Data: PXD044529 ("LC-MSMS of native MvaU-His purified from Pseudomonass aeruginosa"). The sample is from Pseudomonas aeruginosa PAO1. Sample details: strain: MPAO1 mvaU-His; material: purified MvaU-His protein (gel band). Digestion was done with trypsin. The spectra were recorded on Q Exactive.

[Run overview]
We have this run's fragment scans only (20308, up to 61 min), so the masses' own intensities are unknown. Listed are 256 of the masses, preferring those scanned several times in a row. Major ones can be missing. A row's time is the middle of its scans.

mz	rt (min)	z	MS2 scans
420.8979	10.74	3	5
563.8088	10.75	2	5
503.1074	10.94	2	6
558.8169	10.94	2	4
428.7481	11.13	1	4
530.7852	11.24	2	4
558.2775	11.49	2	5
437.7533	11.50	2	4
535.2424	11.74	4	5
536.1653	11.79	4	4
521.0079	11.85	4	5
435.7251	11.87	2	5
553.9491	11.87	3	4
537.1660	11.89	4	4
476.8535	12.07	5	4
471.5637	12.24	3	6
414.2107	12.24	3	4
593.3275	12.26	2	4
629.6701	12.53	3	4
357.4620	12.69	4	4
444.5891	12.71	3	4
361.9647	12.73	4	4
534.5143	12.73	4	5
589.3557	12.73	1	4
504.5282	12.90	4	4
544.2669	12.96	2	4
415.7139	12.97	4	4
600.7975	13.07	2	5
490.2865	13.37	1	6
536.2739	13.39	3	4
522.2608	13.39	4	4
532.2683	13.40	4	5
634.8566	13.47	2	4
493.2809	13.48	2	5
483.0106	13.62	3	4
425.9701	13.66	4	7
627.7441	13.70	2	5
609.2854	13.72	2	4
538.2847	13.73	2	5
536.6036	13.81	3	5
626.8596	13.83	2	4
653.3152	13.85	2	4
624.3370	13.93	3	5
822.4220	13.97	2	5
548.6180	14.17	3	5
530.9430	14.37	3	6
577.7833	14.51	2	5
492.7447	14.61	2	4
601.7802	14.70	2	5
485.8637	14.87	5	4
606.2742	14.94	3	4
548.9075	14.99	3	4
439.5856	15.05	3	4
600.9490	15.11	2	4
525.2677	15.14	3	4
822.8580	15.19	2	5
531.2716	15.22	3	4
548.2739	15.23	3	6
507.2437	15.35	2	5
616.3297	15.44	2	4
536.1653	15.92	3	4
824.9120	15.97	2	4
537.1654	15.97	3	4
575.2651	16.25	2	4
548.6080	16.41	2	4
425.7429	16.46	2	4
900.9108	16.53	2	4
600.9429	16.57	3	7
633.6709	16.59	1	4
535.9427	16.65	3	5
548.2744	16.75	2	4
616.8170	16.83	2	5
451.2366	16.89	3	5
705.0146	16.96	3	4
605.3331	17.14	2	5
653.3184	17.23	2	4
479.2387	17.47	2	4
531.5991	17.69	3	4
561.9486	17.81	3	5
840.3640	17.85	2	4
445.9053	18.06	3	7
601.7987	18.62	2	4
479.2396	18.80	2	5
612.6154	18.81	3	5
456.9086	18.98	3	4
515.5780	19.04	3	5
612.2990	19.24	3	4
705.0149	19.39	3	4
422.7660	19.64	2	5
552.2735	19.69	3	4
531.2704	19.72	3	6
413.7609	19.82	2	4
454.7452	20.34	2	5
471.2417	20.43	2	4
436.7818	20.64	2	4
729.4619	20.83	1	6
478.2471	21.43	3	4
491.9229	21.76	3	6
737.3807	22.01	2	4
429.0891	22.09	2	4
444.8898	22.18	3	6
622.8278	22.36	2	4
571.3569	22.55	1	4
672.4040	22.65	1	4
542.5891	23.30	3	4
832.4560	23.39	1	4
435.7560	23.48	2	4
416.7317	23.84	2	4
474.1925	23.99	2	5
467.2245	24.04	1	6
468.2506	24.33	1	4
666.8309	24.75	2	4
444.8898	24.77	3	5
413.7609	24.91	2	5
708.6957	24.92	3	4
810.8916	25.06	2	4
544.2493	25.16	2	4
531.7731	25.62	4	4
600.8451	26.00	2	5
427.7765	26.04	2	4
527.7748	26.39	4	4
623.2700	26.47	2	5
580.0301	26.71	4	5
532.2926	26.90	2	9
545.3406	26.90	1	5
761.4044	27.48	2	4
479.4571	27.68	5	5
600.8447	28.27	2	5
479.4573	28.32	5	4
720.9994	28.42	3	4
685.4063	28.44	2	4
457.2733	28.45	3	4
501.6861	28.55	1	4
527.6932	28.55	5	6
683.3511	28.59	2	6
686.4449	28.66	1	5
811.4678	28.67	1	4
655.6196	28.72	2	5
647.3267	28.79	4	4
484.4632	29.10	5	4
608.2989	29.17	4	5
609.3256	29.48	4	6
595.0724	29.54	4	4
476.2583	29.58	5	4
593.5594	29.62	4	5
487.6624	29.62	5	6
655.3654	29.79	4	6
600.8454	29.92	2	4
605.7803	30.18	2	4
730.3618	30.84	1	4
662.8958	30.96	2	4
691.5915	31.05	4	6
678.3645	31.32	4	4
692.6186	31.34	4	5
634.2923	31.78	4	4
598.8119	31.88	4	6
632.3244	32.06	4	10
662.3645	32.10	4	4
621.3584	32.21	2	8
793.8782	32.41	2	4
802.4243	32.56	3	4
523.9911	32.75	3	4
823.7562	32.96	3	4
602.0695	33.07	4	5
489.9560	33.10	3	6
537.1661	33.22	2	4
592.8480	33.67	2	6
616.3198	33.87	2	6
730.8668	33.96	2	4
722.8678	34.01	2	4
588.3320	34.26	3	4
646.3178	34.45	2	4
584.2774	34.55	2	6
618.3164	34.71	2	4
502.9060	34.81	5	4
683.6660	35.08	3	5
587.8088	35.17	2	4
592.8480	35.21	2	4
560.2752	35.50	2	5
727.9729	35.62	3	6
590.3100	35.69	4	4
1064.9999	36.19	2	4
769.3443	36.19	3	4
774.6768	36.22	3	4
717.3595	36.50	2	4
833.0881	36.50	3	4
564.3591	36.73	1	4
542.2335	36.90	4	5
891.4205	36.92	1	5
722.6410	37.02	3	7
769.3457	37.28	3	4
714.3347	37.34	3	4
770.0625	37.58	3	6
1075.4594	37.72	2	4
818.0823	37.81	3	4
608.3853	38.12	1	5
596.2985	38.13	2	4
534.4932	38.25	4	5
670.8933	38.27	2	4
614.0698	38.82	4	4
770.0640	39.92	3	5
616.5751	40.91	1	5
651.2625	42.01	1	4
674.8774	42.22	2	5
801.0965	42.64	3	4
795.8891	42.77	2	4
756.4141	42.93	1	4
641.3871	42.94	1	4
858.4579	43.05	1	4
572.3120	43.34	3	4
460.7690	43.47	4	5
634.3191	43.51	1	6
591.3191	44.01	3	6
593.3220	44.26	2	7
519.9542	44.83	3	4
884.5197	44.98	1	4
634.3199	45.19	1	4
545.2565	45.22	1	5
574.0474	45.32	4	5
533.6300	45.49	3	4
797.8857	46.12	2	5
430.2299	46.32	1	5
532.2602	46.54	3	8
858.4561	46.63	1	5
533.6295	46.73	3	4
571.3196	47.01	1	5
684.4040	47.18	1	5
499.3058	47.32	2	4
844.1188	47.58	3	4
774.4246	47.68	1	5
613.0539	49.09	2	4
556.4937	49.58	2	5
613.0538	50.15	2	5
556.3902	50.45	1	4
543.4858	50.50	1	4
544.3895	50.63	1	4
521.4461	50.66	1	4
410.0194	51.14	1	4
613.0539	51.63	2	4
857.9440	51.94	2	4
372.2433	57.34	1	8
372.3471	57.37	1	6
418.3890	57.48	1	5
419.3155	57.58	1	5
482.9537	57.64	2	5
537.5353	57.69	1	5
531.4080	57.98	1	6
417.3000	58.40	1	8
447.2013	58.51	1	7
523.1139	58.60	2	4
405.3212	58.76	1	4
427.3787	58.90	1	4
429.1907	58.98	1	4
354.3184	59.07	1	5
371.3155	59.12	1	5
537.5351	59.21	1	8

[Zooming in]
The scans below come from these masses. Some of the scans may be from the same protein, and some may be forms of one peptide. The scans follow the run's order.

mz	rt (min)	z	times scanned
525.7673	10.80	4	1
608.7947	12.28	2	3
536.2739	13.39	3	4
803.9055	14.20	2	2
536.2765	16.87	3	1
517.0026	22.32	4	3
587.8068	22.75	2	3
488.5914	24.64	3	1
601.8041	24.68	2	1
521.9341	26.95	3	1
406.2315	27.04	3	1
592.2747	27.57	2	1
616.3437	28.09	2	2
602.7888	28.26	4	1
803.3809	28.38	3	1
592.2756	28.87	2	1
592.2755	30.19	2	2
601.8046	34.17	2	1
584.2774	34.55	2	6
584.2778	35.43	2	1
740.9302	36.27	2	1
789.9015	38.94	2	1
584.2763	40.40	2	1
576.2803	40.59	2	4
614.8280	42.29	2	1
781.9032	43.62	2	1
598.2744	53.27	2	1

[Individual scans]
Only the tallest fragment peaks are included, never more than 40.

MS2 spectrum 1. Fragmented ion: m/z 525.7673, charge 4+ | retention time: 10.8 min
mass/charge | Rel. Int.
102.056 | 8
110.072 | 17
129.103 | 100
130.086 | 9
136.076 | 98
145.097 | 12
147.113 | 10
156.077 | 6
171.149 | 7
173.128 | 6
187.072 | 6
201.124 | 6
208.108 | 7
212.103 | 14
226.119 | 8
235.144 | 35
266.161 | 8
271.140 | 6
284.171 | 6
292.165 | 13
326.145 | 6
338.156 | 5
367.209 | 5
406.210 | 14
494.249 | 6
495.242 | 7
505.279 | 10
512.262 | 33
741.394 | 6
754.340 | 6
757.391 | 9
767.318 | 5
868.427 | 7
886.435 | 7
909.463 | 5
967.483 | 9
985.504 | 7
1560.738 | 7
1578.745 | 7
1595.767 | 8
Best hit: VYKNPEN(+0.98)GEVVETKGGNHK
Match probability: 45%
Close rivals: VYKNPENGEVVETKGGNHK picked at isotope +1 45%
Source protein: Putative DNA binding protein (A0A7L9EGR2)
What each peak is for the leading candidate:
imm. E 102.06
imm. H 110.07
y1-H2O 129.10
y1-NH3 130.09
imm. Y 136.08
y1 147.11
internal GE 187.07
internal NP 212.10
a2 235.14
y2-H2O 266.16
y2 284.17
internal YK 292.17
internal YKN 406.21
b4 505.28
y5 512.26
y7 741.39
y15-NH3 1578.75
y15 1595.77

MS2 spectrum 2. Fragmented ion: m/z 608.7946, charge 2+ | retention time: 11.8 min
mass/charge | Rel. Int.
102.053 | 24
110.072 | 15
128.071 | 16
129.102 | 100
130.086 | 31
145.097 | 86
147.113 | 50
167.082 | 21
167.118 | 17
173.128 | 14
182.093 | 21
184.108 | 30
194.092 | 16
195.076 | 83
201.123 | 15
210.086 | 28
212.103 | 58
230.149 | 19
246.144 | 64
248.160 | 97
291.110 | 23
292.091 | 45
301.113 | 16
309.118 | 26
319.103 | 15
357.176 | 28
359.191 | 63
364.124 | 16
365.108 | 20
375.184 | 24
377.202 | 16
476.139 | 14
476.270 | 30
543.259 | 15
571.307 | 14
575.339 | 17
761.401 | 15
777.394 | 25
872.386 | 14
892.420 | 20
Best hit: NPENGEVVETK picked at isotope +1
Match probability: 75%
Close rivals: NPEN(+0.98)GEVVETK 15%
Source protein: Putative DNA binding protein (A0A7L9EGR2)
What each peak is for the leading candidate:
imm. E 102.05
y1-H2O 129.10
y1-NH3 130.09
y1 147.11
a2 184.11
b2-H2O 194.09
b2-NH3 195.08
b2 212.10
y2-H2O 230.15
y2 248.16
internal ENG 301.11
y3-H2O 359.19
y3 377.20
y4 476.27
y5 575.34
y7 761.40

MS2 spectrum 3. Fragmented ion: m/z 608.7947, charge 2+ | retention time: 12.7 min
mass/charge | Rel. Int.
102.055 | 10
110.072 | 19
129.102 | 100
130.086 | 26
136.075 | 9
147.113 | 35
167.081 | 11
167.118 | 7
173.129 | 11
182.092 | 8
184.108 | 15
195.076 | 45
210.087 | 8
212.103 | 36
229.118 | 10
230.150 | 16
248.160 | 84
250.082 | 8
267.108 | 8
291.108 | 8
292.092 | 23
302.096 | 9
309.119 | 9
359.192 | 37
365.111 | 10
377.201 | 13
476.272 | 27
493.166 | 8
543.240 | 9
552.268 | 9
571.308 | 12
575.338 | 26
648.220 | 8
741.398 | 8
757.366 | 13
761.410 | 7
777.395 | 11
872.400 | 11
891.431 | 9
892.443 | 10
Best hit: NPENGEVVETK picked at isotope +1
Match probability: 75%
Close rivals: NPEN(+0.98)GEVVETK 15%
Source protein: Putative DNA binding protein (A0A7L9EGR2)
What each peak is for the leading candidate:
imm. E 102.06
y1-H2O 129.10
y1-NH3 130.09
y1 147.11
a2 184.11
b2-NH3 195.08
b2 212.10
internal EV 229.12
y2-H2O 230.15
y2 248.16
y3-H2O 359.19
y3 377.20
y4 476.27
y5 575.34
y7 761.41

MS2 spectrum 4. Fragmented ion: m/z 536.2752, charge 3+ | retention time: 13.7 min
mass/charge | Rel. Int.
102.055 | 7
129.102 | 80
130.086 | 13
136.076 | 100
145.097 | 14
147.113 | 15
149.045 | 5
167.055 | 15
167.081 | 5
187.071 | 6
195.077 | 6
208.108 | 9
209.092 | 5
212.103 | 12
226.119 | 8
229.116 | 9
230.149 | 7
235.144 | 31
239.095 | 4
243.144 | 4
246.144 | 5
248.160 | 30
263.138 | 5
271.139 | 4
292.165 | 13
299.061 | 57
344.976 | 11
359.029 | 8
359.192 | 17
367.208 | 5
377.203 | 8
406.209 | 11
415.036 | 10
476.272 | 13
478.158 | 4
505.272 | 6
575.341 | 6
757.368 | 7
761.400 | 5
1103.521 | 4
Best hit: VYKNPENGEVVETK picked at isotope +1
Match probability: 95%
Source protein: Putative DNA binding protein (A0A7L9EGR2)
What each peak is:
imm. E 102.06
y1-H2O 129.10
y1-NH3 130.09
imm. Y 136.08
y1 147.11
internal GE 187.07
internal NP 212.10
internal EV 229.12
y2-H2O 230.15
a2 235.14
internal KN 243.14
y2 248.16
b2 263.14
internal YK 292.17
y3-H2O 359.19
y3 377.20
internal YKN 406.21
y4 476.27
b4 505.27
y5 575.34
y7 761.40

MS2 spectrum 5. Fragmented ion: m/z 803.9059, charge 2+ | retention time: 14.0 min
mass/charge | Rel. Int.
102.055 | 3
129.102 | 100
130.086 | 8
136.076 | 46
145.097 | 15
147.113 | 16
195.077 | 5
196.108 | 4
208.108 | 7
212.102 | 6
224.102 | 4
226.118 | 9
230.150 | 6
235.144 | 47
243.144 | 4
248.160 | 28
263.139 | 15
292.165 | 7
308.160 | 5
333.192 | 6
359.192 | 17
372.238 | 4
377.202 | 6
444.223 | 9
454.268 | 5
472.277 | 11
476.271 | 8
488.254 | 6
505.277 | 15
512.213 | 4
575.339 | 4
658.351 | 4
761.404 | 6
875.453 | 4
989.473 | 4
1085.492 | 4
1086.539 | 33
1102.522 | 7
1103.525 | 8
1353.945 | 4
Best hit: VYKNPEN(+0.98)GEVVETK
Match probability: 90%
Source protein: Putative DNA binding protein (A0A7L9EGR2)
What each peak is:
imm. E 102.06
y1-H2O 129.10
y1-NH3 130.09
imm. Y 136.08
y1 147.11
internal NP 212.10
y2-H2O 230.15
a2 235.14
internal KN 243.14
y2 248.16
b2 263.14
internal YK 292.17
y3-H2O 359.19
y3 377.20
y4 476.27
b4-NH3 488.25
b4 505.28
y5 575.34
y7 761.40
y10-NH3 1085.49
y10 1102.52
y10 iso1 1103.53

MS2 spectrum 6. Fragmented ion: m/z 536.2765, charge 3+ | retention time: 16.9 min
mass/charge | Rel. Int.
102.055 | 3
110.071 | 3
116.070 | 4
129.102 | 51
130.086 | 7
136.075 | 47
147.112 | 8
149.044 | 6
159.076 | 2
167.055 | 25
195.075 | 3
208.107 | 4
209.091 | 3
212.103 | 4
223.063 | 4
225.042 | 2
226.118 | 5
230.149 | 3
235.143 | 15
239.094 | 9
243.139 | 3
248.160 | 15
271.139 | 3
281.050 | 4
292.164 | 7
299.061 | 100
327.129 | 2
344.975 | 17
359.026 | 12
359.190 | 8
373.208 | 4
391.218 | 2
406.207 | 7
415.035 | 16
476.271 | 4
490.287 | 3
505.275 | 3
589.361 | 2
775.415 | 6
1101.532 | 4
Best hit: VYKNPENGEVVETK picked at isotope +1
Match probability: 90%
Source protein: Putative DNA binding protein (A0A7L9EGR2)
What each peak is:
imm. E 102.06
y2-NH3^2 116.07
y1-H2O 129.10
y1-NH3 130.09
imm. Y 136.08
y1 147.11
y2-H2O 230.15
a2 235.14
y2 248.16
y3-H2O 359.19
internal YKN 406.21
y4 476.27
b4 505.28
y10 1101.53

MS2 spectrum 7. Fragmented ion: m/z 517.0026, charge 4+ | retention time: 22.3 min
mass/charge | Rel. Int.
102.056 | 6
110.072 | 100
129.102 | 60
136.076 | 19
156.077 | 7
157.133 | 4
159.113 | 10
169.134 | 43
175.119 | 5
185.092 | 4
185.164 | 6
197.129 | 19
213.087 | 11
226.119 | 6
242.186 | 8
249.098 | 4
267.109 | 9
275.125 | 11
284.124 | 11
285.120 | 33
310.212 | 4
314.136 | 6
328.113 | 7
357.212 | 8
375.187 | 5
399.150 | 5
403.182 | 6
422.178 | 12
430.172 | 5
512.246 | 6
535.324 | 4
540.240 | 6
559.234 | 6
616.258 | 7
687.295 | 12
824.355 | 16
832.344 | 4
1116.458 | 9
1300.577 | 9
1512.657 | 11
Best hit: PVLKDPDAIYEHAGHHHE
Match probability: 99%
Source protein: Phosphoribosyl-AMP cyclohydrolase (hisI, Q9HUB7)
What each peak is:
imm. E 102.06
imm. H 110.07
imm. Y 136.08
a2 169.13
internal DP-CO 185.09
b2 197.13
internal DP 213.09
internal LK 242.19
y2-H2O 267.11
internal HH 275.13
internal PDA 284.12
y2 285.12
b3 310.21
internal DPD 328.11
internal LKD 357.21
internal DPDA 399.15
internal HAGH 403.18
y3 422.18
internal YEH 430.17
b5-H2O 535.32
y4 559.23
y5 616.26
y6 687.30
y7 824.36
y9 1116.46
y11 1300.58
y13 1512.66

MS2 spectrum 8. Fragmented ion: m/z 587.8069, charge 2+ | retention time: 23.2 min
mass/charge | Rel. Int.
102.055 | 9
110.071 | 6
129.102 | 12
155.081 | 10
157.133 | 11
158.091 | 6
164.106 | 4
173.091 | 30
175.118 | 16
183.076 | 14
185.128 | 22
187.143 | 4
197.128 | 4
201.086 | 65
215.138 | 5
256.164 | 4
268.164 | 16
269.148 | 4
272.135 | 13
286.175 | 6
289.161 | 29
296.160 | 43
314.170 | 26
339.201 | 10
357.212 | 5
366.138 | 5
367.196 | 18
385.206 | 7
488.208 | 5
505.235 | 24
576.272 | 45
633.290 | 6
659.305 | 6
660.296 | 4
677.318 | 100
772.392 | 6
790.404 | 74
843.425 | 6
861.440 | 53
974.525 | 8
Best hit: EALALTASENR
Match probability: 99%
Source protein: Phosphoribosyl-AMP cyclohydrolase (hisI, Q9HUB7)
What each peak is:
a1 102.06
internal AL-CO 157.13
y1-NH3 158.09
a2 173.09
y1 175.12
b2-H2O 183.08
internal AL 185.13
internal LT-CO 187.14
internal LT-H2O 197.13
b2 201.09
internal LT 215.14
internal ALA 256.16
y2-NH3 272.14
a3 286.18
y2 289.16
b3-H2O 296.16
b3 314.17
a4 357.21
b4-H2O 367.20
b4 385.21
y4-NH3 488.21
y4 505.24
y5 576.27
y6-H2O 659.31
y6-NH3 660.30
y6 677.32
y7-H2O 772.39
y7 790.40
y8-H2O 843.43
y8 861.44
y9 974.53

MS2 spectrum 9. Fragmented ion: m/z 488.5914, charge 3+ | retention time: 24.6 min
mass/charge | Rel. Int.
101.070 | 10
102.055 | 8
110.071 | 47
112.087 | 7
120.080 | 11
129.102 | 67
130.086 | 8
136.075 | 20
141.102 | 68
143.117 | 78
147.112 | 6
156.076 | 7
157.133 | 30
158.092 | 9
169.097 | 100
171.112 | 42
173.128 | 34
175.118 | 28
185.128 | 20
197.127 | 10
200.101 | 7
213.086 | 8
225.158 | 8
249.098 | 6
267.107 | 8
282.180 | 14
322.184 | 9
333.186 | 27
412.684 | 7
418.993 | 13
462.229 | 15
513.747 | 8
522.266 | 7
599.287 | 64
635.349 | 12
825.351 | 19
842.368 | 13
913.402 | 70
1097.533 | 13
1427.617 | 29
Best hit: GLVPAIAQDHETGR
Match probability: 99%
Source protein: Phosphoribosyl-AMP cyclohydrolase (hisI, Q9HUB7)
What each peak is:
imm. Q 101.07
imm. E 102.06
imm. H 110.07
imm. R-NH3 112.09
internal PA-CO 141.10
a2 143.12
internal AI-CO 157.13
y1-NH3 158.09
internal PA 169.10
b2 171.11
y1 175.12
internal AI 185.13
internal VP 197.13
internal AQ 200.10
internal HE-H2O 249.10
internal HE 267.11
internal PAI 282.18
y3 333.19
y7-H2O^2 412.68
y4 462.23
y9^2 513.75
y5 599.29
y7-NH3 825.35
y7 842.37
y8 913.40
y10 1097.53

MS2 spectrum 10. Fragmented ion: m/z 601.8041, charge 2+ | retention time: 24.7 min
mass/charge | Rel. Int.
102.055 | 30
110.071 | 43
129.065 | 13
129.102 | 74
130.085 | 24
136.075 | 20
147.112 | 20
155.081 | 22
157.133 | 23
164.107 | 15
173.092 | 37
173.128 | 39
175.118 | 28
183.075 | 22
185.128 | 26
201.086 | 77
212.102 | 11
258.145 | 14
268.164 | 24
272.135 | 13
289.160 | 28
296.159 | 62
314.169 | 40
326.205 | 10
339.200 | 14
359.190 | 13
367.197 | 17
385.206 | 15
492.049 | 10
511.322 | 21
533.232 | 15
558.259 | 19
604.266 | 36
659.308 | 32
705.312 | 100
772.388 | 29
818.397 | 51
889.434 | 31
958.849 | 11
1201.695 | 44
Against scan 8, this peptide measures about 27.99 Da heavier. Recurring here: scan 8's b2, b3, b4, y1 and y2. Shifted by that mass: that scan's y4 to 533.23, y5 to 604.27, y6 to 705.31, y7 to 818.40, y8 to 889.43.
Best hit: EALALTAS(+27.99)ENR
Match probability: 90%
Source protein: Phosphoribosyl-AMP cyclohydrolase (hisI, Q9HUB7)
What each peak is:
a1 102.06
internal AL-CO 157.13
a2 173.09
y1 175.12
b2-H2O 183.08
internal AL 185.13
b2 201.09
y2-NH3 272.14
y2 289.16
b3-H2O 296.16
b3 314.17
b4-H2O 367.20
b4 385.21
y4 533.23
y5 604.27
y6 705.31
y7 818.40
y8 889.43

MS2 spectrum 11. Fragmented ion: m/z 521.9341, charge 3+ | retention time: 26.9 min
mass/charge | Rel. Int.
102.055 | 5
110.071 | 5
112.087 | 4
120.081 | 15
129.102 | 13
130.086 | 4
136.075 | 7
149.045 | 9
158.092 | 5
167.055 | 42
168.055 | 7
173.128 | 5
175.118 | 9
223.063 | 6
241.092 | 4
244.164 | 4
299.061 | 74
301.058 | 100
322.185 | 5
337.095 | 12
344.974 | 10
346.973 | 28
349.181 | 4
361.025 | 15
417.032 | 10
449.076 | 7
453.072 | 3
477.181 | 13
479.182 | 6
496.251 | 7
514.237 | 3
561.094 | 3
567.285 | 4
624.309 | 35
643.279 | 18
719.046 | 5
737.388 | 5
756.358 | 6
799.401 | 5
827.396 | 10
Best hit: ENRQDLAIGAFSSR
Match probability: 99%
Source protein: GbuR (gbuR, Q9I3S2)
What each peak is:
a1 102.06
imm. R-NH3 112.09
imm. F 120.08
y1-NH3 158.09
y1 175.12
y3 349.18
y4 496.25
internal NRQD 514.24
y5 567.29
y6 624.31
b5 643.28
y7 737.39
b6 756.36
a7 799.40
b7 827.40

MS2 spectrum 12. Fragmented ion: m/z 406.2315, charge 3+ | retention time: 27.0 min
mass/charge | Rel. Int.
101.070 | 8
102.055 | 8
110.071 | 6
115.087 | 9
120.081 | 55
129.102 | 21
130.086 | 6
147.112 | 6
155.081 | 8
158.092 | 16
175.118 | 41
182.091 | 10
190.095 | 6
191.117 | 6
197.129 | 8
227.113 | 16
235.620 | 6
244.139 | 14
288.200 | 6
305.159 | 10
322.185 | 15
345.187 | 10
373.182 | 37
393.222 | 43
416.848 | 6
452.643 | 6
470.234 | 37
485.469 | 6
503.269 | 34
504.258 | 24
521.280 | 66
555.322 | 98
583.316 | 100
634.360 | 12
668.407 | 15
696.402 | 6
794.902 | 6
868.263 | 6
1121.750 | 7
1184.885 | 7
Best hit: SREPLIQAFR
Match probability: 99%
Source protein: GbuR (gbuR, Q9I3S2)
What each peak is:
imm. Q 101.07
imm. E 102.06
imm. F 120.08
y1-NH3 158.09
y1 175.12
b2-NH3 227.11
b4^2 235.62
b2 244.14
y2-NH3 305.16
y2 322.19
a3 345.19
b3 373.18
y3 393.22
b4 470.23
y4-H2O 503.27
y4-NH3 504.26
y4 521.28
a5 555.32
b5 583.32
y5 634.36
a6 668.41
b6 696.40

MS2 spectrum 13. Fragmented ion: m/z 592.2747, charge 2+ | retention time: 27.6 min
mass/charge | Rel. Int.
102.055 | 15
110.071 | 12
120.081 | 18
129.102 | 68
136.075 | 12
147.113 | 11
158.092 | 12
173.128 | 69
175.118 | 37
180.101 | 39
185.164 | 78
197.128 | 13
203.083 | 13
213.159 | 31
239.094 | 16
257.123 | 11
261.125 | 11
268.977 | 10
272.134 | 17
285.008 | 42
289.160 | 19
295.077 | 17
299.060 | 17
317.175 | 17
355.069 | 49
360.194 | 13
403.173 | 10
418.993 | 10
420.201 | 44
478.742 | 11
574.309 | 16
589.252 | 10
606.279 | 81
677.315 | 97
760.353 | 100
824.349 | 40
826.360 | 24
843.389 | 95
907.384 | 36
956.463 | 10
Best hit: VLM(+15.99)M(+15.99)AWMNR
Match probability: 99%
Source protein: Phosphoribosyl-AMP cyclohydrolase (hisI, Q9HUB7)
What each peak is:
y1-NH3 158.09
y1 175.12
a2 185.16
b2 213.16
y2-NH3 272.13
y2 289.16
b3 360.19
y3-NH3 403.17
y3 420.20
y4-NH3 589.25
y4 606.28
y5 677.32
y6-CH4SO 760.35
y6 824.35
y7-CH4SO 907.38

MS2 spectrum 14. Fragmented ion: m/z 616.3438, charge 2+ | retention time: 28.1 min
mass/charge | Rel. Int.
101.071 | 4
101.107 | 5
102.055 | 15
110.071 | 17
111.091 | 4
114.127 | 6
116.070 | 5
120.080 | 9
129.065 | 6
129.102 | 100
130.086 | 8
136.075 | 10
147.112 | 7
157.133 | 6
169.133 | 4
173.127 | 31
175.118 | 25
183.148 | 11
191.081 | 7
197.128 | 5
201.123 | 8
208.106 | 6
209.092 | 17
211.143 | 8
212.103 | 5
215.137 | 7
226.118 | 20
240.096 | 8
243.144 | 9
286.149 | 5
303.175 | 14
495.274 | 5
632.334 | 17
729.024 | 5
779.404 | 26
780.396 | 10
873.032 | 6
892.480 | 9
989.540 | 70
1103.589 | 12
Best hit: KNPLFSLEQR
Match probability: 99%
Source protein: Phosphopantetheine adenylyltransferase (coaD, Q9I6D1)
What each peak is:
imm. Q 101.07
a1 101.11
imm. E 102.06
imm. F 120.08
internal SL-CO 173.13
y1 175.12
internal PL-CO 183.15
internal SL 201.12
internal PL 211.14
internal NP 212.10
b2-NH3 226.12
b2 243.14
y2-NH3 286.15
y2 303.18
y8^2 495.27
y5 632.33
y6 779.40
y7 892.48
y8 989.54
y9 1103.59

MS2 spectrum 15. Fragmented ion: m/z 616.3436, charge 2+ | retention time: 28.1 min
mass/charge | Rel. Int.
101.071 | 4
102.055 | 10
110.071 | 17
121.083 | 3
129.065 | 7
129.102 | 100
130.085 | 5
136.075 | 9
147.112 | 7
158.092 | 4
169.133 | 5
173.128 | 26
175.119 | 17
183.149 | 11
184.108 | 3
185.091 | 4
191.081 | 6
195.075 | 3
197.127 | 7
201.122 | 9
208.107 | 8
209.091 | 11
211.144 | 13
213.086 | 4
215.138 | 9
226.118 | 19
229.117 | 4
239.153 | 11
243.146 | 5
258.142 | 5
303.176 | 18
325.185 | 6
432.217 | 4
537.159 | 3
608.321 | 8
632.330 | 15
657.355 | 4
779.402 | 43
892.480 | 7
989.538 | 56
The same precursor as scan 14 and at about the same time. Shared peaks include that scan's b2, y1, y2, y5, y6, y7 and y8.
Best hit: KNPLFSLEQR
Match probability: 99%
Source protein: Phosphopantetheine adenylyltransferase (coaD, Q9I6D1)
What each peak is:
imm. Q 101.07
imm. E 102.06
y1-NH3 158.09
y1 175.12
b2-NH3 226.12
b2 243.15
y2 303.18
internal NPL 325.19
y3 432.22
y5 632.33
y6 779.40
y7 892.48
y8 989.54

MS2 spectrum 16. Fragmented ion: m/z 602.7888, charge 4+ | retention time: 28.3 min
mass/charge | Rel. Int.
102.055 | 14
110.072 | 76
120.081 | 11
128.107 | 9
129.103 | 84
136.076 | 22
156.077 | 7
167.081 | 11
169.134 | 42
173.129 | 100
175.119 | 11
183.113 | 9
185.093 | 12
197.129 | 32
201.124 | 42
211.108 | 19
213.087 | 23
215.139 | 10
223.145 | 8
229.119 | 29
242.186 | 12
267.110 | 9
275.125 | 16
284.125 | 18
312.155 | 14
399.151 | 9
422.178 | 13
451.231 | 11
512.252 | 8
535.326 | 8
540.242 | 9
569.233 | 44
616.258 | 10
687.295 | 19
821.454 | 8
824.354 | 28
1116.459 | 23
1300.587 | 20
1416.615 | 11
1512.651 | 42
Best hit: TVDPVLK(+27.99)DPDAIYEHAGHHHE
Match probability: 15%
Close rivals: (+27.99)-TVDPVLKDPDAIYEHAGHHHE 10%
Source protein: Phosphoribosyl-AMP cyclohydrolase (hisI, Q9HUB7), if the peptide is right
What each peak is for the leading candidate:
imm. E 102.06
imm. H 110.07
imm. Y 136.08
internal PV-CO 169.13
a2 173.13
b2-H2O 183.11
internal DP-CO 185.09
internal PV 197.13
b2 201.12
internal DP 213.09
y2-H2O 267.11
internal HH 275.13
internal PDA 284.13
internal VDP 312.16
internal DPDA 399.15
y3 422.18
y5 616.26
y6 687.30
y7 824.35
y9 1116.46
y11 1300.59
y13 1512.65

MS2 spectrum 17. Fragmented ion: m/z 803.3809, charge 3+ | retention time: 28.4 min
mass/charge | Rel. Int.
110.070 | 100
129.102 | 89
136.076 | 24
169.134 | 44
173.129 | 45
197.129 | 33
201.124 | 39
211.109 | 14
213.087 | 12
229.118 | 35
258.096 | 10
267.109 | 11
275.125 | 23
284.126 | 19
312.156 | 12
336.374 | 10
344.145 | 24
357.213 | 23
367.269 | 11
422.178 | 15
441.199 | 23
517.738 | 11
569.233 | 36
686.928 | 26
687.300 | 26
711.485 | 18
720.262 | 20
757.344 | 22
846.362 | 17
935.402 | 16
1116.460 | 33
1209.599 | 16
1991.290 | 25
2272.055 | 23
Best hit: (+27.99)-TVDPVLKDPDAIYEHAGHHHE
Match probability: 35%
Source protein: Phosphoribosyl-AMP cyclohydrolase (hisI, Q9HUB7), if the peptide is right
What each peak is:
imm. H 110.07
imm. Y 136.08
a2 201.12
b2-H2O 211.11
b2 229.12
y2-H2O 267.11
internal PDA 284.13
internal VDP 312.16
b3 344.15
internal LKD 357.21
y3 422.18
b4 441.20
y6 687.30
y9 1116.46

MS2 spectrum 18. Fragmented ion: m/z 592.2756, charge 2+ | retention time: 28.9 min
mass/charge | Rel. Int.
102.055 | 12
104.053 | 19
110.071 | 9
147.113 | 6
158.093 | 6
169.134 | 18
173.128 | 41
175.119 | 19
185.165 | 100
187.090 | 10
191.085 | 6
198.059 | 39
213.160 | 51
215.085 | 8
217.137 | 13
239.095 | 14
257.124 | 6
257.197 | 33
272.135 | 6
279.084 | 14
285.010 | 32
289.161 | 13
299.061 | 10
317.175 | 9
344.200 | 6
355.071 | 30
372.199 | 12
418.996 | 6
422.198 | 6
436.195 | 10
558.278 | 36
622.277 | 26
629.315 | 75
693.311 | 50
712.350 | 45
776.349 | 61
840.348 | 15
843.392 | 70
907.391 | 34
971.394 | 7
Same precursor as scan 13. A modification may sit on another residue here, which would move the fragments between the two sites. The peaks in common include that scan's b2, y1 and y2.
Best hit: VLMM(+15.99)AWM(+15.99)NR
Match probability: 98%
Source protein: Phosphoribosyl-AMP cyclohydrolase (hisI, Q9HUB7)
What each peak is:
imm. M 104.05
y1-NH3 158.09
y1 175.12
a2 185.17
b2 213.16
y2-NH3 272.14
y2 289.16
b3 344.20
y3-CH4SO 372.20
y3 436.20
y4-CH4SO 558.28
y4 622.28
y5-CH4SO 629.32
y5 693.31
y6-CH4SO 776.35
y6 840.35
y7-CH4SO 907.39
y7 971.39

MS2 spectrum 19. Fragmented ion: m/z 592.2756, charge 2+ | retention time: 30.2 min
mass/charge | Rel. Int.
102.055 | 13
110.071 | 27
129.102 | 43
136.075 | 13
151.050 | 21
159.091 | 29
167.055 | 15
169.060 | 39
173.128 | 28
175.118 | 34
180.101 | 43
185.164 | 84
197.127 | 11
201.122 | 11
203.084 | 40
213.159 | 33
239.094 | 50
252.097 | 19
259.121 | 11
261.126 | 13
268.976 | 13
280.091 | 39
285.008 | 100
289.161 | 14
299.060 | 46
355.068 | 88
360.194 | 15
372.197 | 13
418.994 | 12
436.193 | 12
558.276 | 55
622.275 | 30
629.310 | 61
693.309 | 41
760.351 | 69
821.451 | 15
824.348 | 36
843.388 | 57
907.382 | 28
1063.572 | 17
Same precursor as scan 18. A modification may sit on another residue here, which would move the fragments between the two sites. The peaks in common include that scan's b2, y1, y2, y3, y4 and y5.
Best hit: VLM(+15.99)MAWM(+15.99)NR
Match probability: 99%
Source protein: Phosphoribosyl-AMP cyclohydrolase (hisI, Q9HUB7)
What each peak is:
imm. W 159.09
y1 175.12
a2 185.16
b2 213.16
y2 289.16
b3 360.19
y3-CH4SO 372.20
y3 436.19
y4-CH4SO 558.28
y4 622.28
y5-CH4SO 629.31
y5 693.31
y6-CH4SO 760.35
y6 824.35
y7-CH4SO 907.38

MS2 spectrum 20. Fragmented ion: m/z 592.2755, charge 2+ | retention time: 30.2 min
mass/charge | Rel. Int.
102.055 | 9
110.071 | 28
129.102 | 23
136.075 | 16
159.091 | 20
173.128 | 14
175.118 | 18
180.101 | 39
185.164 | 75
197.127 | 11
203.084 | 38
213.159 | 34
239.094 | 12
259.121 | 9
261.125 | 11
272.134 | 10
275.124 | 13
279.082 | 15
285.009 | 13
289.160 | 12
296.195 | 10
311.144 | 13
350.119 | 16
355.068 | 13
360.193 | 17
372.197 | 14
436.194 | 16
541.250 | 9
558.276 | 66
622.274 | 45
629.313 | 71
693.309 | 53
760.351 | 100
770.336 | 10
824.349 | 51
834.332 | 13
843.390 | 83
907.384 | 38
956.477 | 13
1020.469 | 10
The same precursor as scan 18. A modification may sit on another residue here, which would move the fragments between the two sites. The peaks in common include that scan's b2, y1, y2, y3, y4 and y5.
Best hit: VLM(+15.99)MAWM(+15.99)NR
Match probability: 99%
Source protein: Phosphoribosyl-AMP cyclohydrolase (hisI, Q9HUB7)
What each peak is:
imm. W 159.09
y1 175.12
a2 185.16
b2 213.16
y2-NH3 272.13
y2 289.16
b3-CH4SO 296.20
internal M(+15.99)MA 350.12
b3 360.19
y3-CH4SO 372.20
y3 436.19
y4-CH4SO 558.28
y4 622.27
y5-CH4SO 629.31
y5 693.31
y6-CH4SO 760.35
y6 824.35
y7-CH4SO 907.38
y8-CH4SO 1020.47

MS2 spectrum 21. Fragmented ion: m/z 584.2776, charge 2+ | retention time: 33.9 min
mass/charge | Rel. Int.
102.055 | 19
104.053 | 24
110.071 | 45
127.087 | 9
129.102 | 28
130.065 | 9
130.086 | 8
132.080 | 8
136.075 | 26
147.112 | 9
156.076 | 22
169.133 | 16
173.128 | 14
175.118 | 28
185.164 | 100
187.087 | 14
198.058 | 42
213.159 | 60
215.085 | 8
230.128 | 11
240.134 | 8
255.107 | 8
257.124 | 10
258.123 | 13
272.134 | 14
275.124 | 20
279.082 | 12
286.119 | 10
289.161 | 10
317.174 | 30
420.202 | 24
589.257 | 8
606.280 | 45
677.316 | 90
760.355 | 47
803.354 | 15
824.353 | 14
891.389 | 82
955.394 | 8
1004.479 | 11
Relative to scan 13, this peptide measures about 15.99 Da lighter. The peaks in common include that scan's b2, y1, y2, y3, y4, y5 and y6.
Best hit: VLMM(+15.99)AWMNR
Match probability: 98%
Source protein: Phosphoribosyl-AMP cyclohydrolase (hisI, Q9HUB7)
What each peak is:
imm. M 104.05
y1 175.12
a2 185.16
b2 213.16
internal AW-CO 230.13
internal AW 258.12
y2-NH3 272.13
internal MM(+15.99) 279.08
y2 289.16
y3 420.20
y4-NH3 589.26
y4 606.28
y5 677.32
y6-CH4SO 760.36
y6 824.35
y7-CH4SO 891.39
y7 955.39
y8-CH4SO 1004.48

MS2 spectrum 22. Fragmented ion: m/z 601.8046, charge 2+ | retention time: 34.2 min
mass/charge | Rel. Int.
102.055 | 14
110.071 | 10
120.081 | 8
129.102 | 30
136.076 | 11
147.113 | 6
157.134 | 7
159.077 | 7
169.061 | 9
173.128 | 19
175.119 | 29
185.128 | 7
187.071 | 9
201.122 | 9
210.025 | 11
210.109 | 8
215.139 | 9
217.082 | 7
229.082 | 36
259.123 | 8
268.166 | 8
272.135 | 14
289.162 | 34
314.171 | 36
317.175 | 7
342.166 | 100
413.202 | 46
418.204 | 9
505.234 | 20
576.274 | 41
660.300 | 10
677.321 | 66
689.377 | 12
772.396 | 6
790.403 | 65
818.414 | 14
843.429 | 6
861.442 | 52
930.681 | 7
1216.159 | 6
Compared with scan 8, the neutral mass is about 28.00 Da heavier. Recurring here: that scan's y1, y2, y4, y5, y6, y7 and y8. Shifted by that mass: that scan's b2 to 229.08, b3 to 342.17, b4 to 413.20.
Best hit: (+27.99)-EALALTASENR
Match probability: 90%
Source protein: Phosphoribosyl-AMP cyclohydrolase (hisI, Q9HUB7)
What each peak is:
imm. E 102.06
internal AL-CO 157.13
internal AS 159.08
y1 175.12
internal AL 185.13
internal LT 215.14
internal SE 217.08
b2 229.08
y2-NH3 272.14
y2 289.16
a3 314.17
b3 342.17
b4 413.20
y3 418.20
y4 505.23
y5 576.27
y6-NH3 660.30
y6 677.32
y7-H2O 772.40
y7 790.40
y8-H2O 843.43
y8 861.44

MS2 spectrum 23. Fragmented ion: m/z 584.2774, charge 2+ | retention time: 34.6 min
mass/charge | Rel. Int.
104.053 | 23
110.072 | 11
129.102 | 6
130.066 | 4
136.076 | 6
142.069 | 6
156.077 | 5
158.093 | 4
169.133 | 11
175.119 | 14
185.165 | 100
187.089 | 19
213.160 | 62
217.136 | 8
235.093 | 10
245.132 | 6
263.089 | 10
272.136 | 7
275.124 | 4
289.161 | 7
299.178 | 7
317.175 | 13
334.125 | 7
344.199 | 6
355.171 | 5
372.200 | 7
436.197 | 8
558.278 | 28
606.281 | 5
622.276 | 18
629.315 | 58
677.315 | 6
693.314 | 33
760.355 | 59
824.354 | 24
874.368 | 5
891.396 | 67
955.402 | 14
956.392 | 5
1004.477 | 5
Same precursor as scan 21. A modification may sit on another residue here, which would move the fragments between the two sites. Recurring here: scan 21's b2, y1, y2, y6 and y7.
Best hit: VLMMAWM(+15.99)NR
Match probability: 98%
Source protein: Phosphoribosyl-AMP cyclohydrolase (hisI, Q9HUB7)
What each peak is:
imm. M 104.05
y1-NH3 158.09
y1 175.12
a2 185.17
b2 213.16
internal LM-CO 217.14
internal MM-CO 235.09
internal LM 245.13
internal MM 263.09
y2-NH3 272.14
y2 289.16
internal MMA 334.13
b3 344.20
y3-CH4SO 372.20
y3 436.20
y4-CH4SO 558.28
y4 622.28
y5-CH4SO 629.32
y5 693.31
y6-CH4SO 760.36
y6 824.35
y7-CH4SO 891.40
y7 955.40
y8-CH4SO 1004.48

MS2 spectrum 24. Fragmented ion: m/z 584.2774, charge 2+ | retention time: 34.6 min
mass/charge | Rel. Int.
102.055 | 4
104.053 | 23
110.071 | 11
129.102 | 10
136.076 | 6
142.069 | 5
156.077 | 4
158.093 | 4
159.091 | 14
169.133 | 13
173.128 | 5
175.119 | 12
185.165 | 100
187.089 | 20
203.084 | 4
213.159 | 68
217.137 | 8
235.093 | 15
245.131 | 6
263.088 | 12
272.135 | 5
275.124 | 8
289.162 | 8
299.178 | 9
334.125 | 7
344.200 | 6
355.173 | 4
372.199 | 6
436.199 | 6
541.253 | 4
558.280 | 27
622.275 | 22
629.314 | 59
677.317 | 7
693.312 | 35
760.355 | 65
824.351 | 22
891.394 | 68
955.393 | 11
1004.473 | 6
The same precursor as scan 23 and at about the same time. The peaks in common include that scan's b3, y1, y2, y3, y4, y5, y6 and y7.
Best hit: VLMMAWM(+15.99)NR
Match probability: 99%
Source protein: Phosphoribosyl-AMP cyclohydrolase (hisI, Q9HUB7)
What each peak is:
imm. M 104.05
y1-NH3 158.09
imm. W 159.09
y1 175.12
a2 185.17
internal MA 203.08
b2 213.16
internal LM-CO 217.14
internal MM-CO 235.09
internal LM 245.13
internal MM 263.09
y2-NH3 272.14
y2 289.16
internal MMA 334.13
b3 344.20
y3-CH4SO 372.20
y3 436.20
y4-CH4SO 558.28
y4 622.28
y5-CH4SO 629.31
y5 693.31
y6-CH4SO 760.36
y6 824.35
y7-CH4SO 891.39
y7 955.39
y8-CH4SO 1004.47

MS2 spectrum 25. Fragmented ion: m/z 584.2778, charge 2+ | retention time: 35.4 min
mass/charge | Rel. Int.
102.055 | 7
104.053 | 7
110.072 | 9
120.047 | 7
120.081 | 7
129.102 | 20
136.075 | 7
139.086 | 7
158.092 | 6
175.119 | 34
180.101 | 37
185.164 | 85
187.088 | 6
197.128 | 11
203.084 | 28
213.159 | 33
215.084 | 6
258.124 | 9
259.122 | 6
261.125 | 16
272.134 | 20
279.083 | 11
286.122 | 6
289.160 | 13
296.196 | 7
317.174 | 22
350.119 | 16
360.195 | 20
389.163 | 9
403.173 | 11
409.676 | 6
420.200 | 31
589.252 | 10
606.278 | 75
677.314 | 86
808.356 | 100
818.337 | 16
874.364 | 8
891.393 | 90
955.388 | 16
The same precursor as scan 21, but 2 min later. A modification may sit on another residue here, which would move the fragments between the two sites. Shared peaks include scan 21's b2, y1, y2, y3, y4, y5 and y7.
Best hit: VLM(+15.99)MAWMNR
Match probability: 99%
Source protein: Phosphoribosyl-AMP cyclohydrolase (hisI, Q9HUB7)
What each peak is:
imm. M 104.05
y1-NH3 158.09
y1 175.12
a2 185.16
internal MA 203.08
b2 213.16
internal AW 258.12
internal LM(+15.99) 261.13
y2-NH3 272.13
internal M(+15.99)M 279.08
y2 289.16
b3-CH4SO 296.20
internal M(+15.99)MA 350.12
b3 360.20
internal MAW 389.16
y3-NH3 403.17
y3 420.20
y4-NH3 589.25
y4 606.28
y5 677.31
y6 808.36
y7-CH4SO 891.39
y7 955.39

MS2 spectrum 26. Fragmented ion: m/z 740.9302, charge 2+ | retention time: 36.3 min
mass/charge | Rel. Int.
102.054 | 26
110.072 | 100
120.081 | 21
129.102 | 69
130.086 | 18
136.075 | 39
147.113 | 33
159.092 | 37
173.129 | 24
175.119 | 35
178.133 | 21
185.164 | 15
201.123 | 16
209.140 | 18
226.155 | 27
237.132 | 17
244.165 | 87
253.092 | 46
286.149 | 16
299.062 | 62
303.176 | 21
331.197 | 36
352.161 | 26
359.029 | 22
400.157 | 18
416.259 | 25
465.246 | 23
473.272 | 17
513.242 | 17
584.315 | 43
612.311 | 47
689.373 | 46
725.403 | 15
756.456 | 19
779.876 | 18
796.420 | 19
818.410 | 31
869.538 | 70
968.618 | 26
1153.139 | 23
Best hit: LFDHVIIAVAASPK
Match probability: 99%
Source protein: Phosphopantetheine adenylyltransferase (coaD, Q9I6D1)
What each peak is:
imm. H 110.07
imm. F 120.08
y1-H2O 129.10
y1-NH3 130.09
y1 147.11
y2-H2O 226.16
y2 244.17
y3 331.20
internal DHV 352.16
internal FDH 400.16
internal DHVI 465.25
y5 473.27
b4 513.24
a5 584.32
b5 612.31
b6 725.40
y8 756.46
y9 869.54
y10 968.62

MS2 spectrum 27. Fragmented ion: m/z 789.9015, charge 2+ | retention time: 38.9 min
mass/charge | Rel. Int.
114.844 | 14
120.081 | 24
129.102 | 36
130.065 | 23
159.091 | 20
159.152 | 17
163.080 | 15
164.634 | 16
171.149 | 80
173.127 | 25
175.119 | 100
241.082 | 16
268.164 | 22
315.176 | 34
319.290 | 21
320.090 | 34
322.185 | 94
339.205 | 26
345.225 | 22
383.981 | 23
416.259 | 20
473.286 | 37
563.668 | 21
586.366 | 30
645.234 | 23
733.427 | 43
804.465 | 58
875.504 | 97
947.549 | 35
Best hit: VVDGM(+15.99)DAAAFIQAVR
Match probability: 99%
Source protein: Lipoamide acyltransferase component of branched-chain alpha-keto acid dehydrogenase complex (bkdB, Q9I1M0)
What each peak is:
imm. F 120.08
a2 171.15
y1 175.12
internal DGM(+15.99) 320.09
y3 345.23
y4 473.29
y5 586.37
y6 733.43
y7 804.47
y8 875.50

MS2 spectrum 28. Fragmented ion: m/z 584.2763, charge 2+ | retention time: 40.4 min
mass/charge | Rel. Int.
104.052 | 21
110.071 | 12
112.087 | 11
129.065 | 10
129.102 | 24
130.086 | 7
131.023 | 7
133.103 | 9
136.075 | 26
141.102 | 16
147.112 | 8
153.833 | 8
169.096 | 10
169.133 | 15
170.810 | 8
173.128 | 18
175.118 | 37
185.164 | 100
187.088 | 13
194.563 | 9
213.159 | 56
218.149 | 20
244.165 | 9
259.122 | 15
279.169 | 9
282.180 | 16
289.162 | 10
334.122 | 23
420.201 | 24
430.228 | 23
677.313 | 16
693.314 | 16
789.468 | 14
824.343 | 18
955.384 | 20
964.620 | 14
The same precursor as scan 23, but 6 min later. A modification may sit on another residue here, which would move the fragments between the two sites. Recurring here: scan 23's b2, y1, y2, y6 and y7.
Best hit: VLMM(+15.99)AWMNR
Match probability: 95%
Source protein: Phosphoribosyl-AMP cyclohydrolase (hisI, Q9HUB7)
What each peak is:
imm. M 104.05
imm. R-NH3 112.09
y1 175.12
a2 185.16
b2 213.16
y2 289.16
y3 420.20
y5 677.31
y6 824.34
y7 955.38

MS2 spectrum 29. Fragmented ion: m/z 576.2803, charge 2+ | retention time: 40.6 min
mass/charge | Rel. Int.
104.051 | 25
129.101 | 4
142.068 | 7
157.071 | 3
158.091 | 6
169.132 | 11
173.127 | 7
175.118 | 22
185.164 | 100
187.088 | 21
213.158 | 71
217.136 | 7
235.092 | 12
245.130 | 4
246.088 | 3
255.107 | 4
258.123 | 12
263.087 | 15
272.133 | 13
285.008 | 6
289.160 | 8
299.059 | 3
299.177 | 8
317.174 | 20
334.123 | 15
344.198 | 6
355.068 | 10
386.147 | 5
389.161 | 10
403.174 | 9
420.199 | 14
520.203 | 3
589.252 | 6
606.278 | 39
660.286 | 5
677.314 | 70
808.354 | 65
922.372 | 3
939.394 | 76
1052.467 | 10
Compared with scan 28, the neutral mass is about 15.99 Da lighter. Recurring here: that scan's b2, y1, y2, y3 and y5. Moved by the same mass: that scan's y6 to 808.35, y7 to 939.39.
Best hit: VLMMAWMNR
Match probability: 99%
Source protein: Phosphoribosyl-AMP cyclohydrolase (hisI, Q9HUB7)
What each peak is:
imm. M 104.05
y1-NH3 158.09
y1 175.12
a2 185.16
b2 213.16
internal LM-CO 217.14
internal MM-CO 235.09
internal LM 245.13
internal MN 246.09
internal AW 258.12
internal MM 263.09
y2-NH3 272.13
y2 289.16
internal MMA 334.12
b3 344.20
internal MAW 389.16
y3-NH3 403.17
y3 420.20
internal MMAW 520.20
y4-NH3 589.25
y4 606.28
y5-NH3 660.29
y5 677.31
y6 808.35
y7-NH3 922.37
y7 939.39
y8 1052.47

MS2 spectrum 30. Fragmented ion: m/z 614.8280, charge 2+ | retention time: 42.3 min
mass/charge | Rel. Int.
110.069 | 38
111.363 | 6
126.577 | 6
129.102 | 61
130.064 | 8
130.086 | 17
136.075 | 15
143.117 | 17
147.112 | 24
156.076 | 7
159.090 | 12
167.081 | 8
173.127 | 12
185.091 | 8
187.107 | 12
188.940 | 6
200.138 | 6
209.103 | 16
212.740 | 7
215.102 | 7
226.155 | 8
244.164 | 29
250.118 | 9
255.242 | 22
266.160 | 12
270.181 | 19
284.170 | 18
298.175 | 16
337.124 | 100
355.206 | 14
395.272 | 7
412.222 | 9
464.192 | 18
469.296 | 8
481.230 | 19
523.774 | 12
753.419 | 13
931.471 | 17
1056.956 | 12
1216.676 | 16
Best hit: (+27.99)-VGINYWLAHK
Match probability: 90%
Source protein: Alpha-lactalbumin (LALBA, P00711, Bos taurus), a common contaminant
What each peak is:
imm. H 110.07
y1-H2O 129.10
y1-NH3 130.09
imm. Y 136.08
y1 147.11
imm. W 159.09
b2-H2O 167.08
b2 185.09
y2-H2O 266.16
a3 270.18
y2 284.17
b3 298.18
y3 355.21
b4 412.22
internal NYW 464.19
y7 931.47

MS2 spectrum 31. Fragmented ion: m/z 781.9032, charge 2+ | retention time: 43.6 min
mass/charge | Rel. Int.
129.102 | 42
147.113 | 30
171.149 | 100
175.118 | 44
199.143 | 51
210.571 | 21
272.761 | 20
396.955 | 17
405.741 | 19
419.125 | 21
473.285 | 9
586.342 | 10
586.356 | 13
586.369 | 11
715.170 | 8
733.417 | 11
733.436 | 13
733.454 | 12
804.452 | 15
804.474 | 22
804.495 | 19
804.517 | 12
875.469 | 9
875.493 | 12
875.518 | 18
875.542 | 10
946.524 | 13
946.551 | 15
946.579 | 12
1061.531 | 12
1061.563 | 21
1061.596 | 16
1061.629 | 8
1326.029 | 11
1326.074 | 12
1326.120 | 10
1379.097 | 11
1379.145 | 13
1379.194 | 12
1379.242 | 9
Against scan 27, this peptide measures about 16.00 Da lighter. The peaks in common include that scan's y1, y4, y5, y6, y7 and y8.
Best hit: VVDGMDAAAFIQAVR
Match probability: 99%
Source protein: Lipoamide acyltransferase component of branched-chain alpha-keto acid dehydrogenase complex (bkdB, Q9I1M0)
What each peak is:
a2 171.15
y1 175.12
b2 199.14
internal DGMD 419.13
y4 473.29
y5 586.37
y6 733.44
y7 804.47
y8 875.52
y9 946.55
y10 1061.56

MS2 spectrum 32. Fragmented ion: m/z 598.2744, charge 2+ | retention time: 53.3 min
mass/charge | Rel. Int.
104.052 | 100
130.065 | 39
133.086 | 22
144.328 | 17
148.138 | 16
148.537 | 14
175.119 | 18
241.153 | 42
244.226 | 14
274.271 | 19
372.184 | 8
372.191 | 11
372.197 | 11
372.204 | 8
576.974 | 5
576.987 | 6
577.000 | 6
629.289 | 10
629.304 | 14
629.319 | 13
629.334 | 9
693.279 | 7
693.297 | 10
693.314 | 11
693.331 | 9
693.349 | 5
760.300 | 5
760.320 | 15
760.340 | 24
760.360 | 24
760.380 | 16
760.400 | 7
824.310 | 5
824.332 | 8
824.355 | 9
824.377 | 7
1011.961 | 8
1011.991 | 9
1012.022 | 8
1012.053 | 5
Compared with scan 19, this peptide measures about 12.00 Da heavier. Shared peaks include that scan's y1, y5 and y6. Moved by the same mass: that scan's b3 to 372.20.
Best hit: (+27.99)-VLMMAWM(+15.99)NR
Match probability: 75%
Source protein: Phosphoribosyl-AMP cyclohydrolase (hisI, Q9HUB7), if the peptide is right
What each peak is:
imm. M 104.05
y1 175.12
b2 241.15
b3 372.20
y5-CH4SO 629.32
y5 693.31
b6 760.36
y6 824.36

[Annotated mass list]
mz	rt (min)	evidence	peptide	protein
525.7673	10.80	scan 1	VYKNPEN(+0.98)GEVVETKGGNHK (uncertain)	Putative DNA binding protein (A0A7L9EGR2)
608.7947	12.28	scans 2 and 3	NPENGEVVETK picked at isotope +1 (uncertain)	Putative DNA binding protein (A0A7L9EGR2)
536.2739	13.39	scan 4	VYKNPENGEVVETK picked at isotope +1	Putative DNA binding protein (A0A7L9EGR2)
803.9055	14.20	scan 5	VYKNPEN(+0.98)GEVVETK	Putative DNA binding protein (A0A7L9EGR2)
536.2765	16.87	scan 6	VYKNPENGEVVETK picked at isotope +1	Putative DNA binding protein (A0A7L9EGR2)
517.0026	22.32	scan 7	PVLKDPDAIYEHAGHHHE	hisI
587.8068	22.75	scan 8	EALALTASENR	hisI
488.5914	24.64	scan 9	GLVPAIAQDHETGR	hisI
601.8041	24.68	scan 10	EALALTAS(+27.99)ENR	hisI
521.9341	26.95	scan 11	ENRQDLAIGAFSSR	gbuR
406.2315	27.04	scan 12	SREPLIQAFR	gbuR
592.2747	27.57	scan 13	VLM(+15.99)M(+15.99)AWMNR	hisI
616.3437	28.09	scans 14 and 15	KNPLFSLEQR	coaD
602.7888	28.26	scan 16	TVDPVLK(+27.99)DPDAIYEHAGHHHE (only a guess)	hisI, if the peptide is right
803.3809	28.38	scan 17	(+27.99)-TVDPVLKDPDAIYEHAGHHHE (only a guess)	hisI, if the peptide is right
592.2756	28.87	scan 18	VLMM(+15.99)AWM(+15.99)NR	hisI
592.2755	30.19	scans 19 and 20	VLM(+15.99)MAWM(+15.99)NR	hisI
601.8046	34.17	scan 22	(+27.99)-EALALTASENR	hisI
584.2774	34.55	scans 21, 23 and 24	VLMMAWM(+15.99)NR	hisI
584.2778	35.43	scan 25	VLM(+15.99)MAWMNR	hisI
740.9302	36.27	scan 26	LFDHVIIAVAASPK	coaD
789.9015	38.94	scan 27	VVDGM(+15.99)DAAAFIQAVR	bkdB
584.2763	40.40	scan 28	VLMM(+15.99)AWMNR	hisI
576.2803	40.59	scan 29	VLMMAWMNR	hisI
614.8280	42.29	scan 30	(+27.99)-VGINYWLAHK	LALBA of Bos taurus, a contaminant
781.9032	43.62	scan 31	VVDGMDAAAFIQAVR	bkdB
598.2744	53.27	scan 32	(+27.99)-VLMMAWM(+15.99)NR (uncertain)	hisI, if the peptide is right

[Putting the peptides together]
- Scans 1, 2, 3, 4, 5 and 6: 3 peptides of Putative DNA binding protein (A0A7L9EGR2). These scans cover residues 82-100 of its 119 residues.
- Scans 7, 8, 9, 10, 13, 18, 19, 20, 21, 22, 23, 24, 25, 28 and 29: 4 peptides of Phosphoribosyl-AMP cyclohydrolase (hisI, Q9HUB7). These scans cover residues 14-47 and 117-134 of its 134 residues. Scans 16, 17 and 32 may belong here too.
- Scans 11 and 12: 2 peptides of GbuR (gbuR, Q9I3S2). These scans cover residues 146-159 and 278-287 of its 297 residues.
- Scans 14, 15 and 26: 2 peptides of Phosphopantetheine adenylyltransferase (coaD, Q9I6D1). These scans cover residues 27-50 of its 159 residues.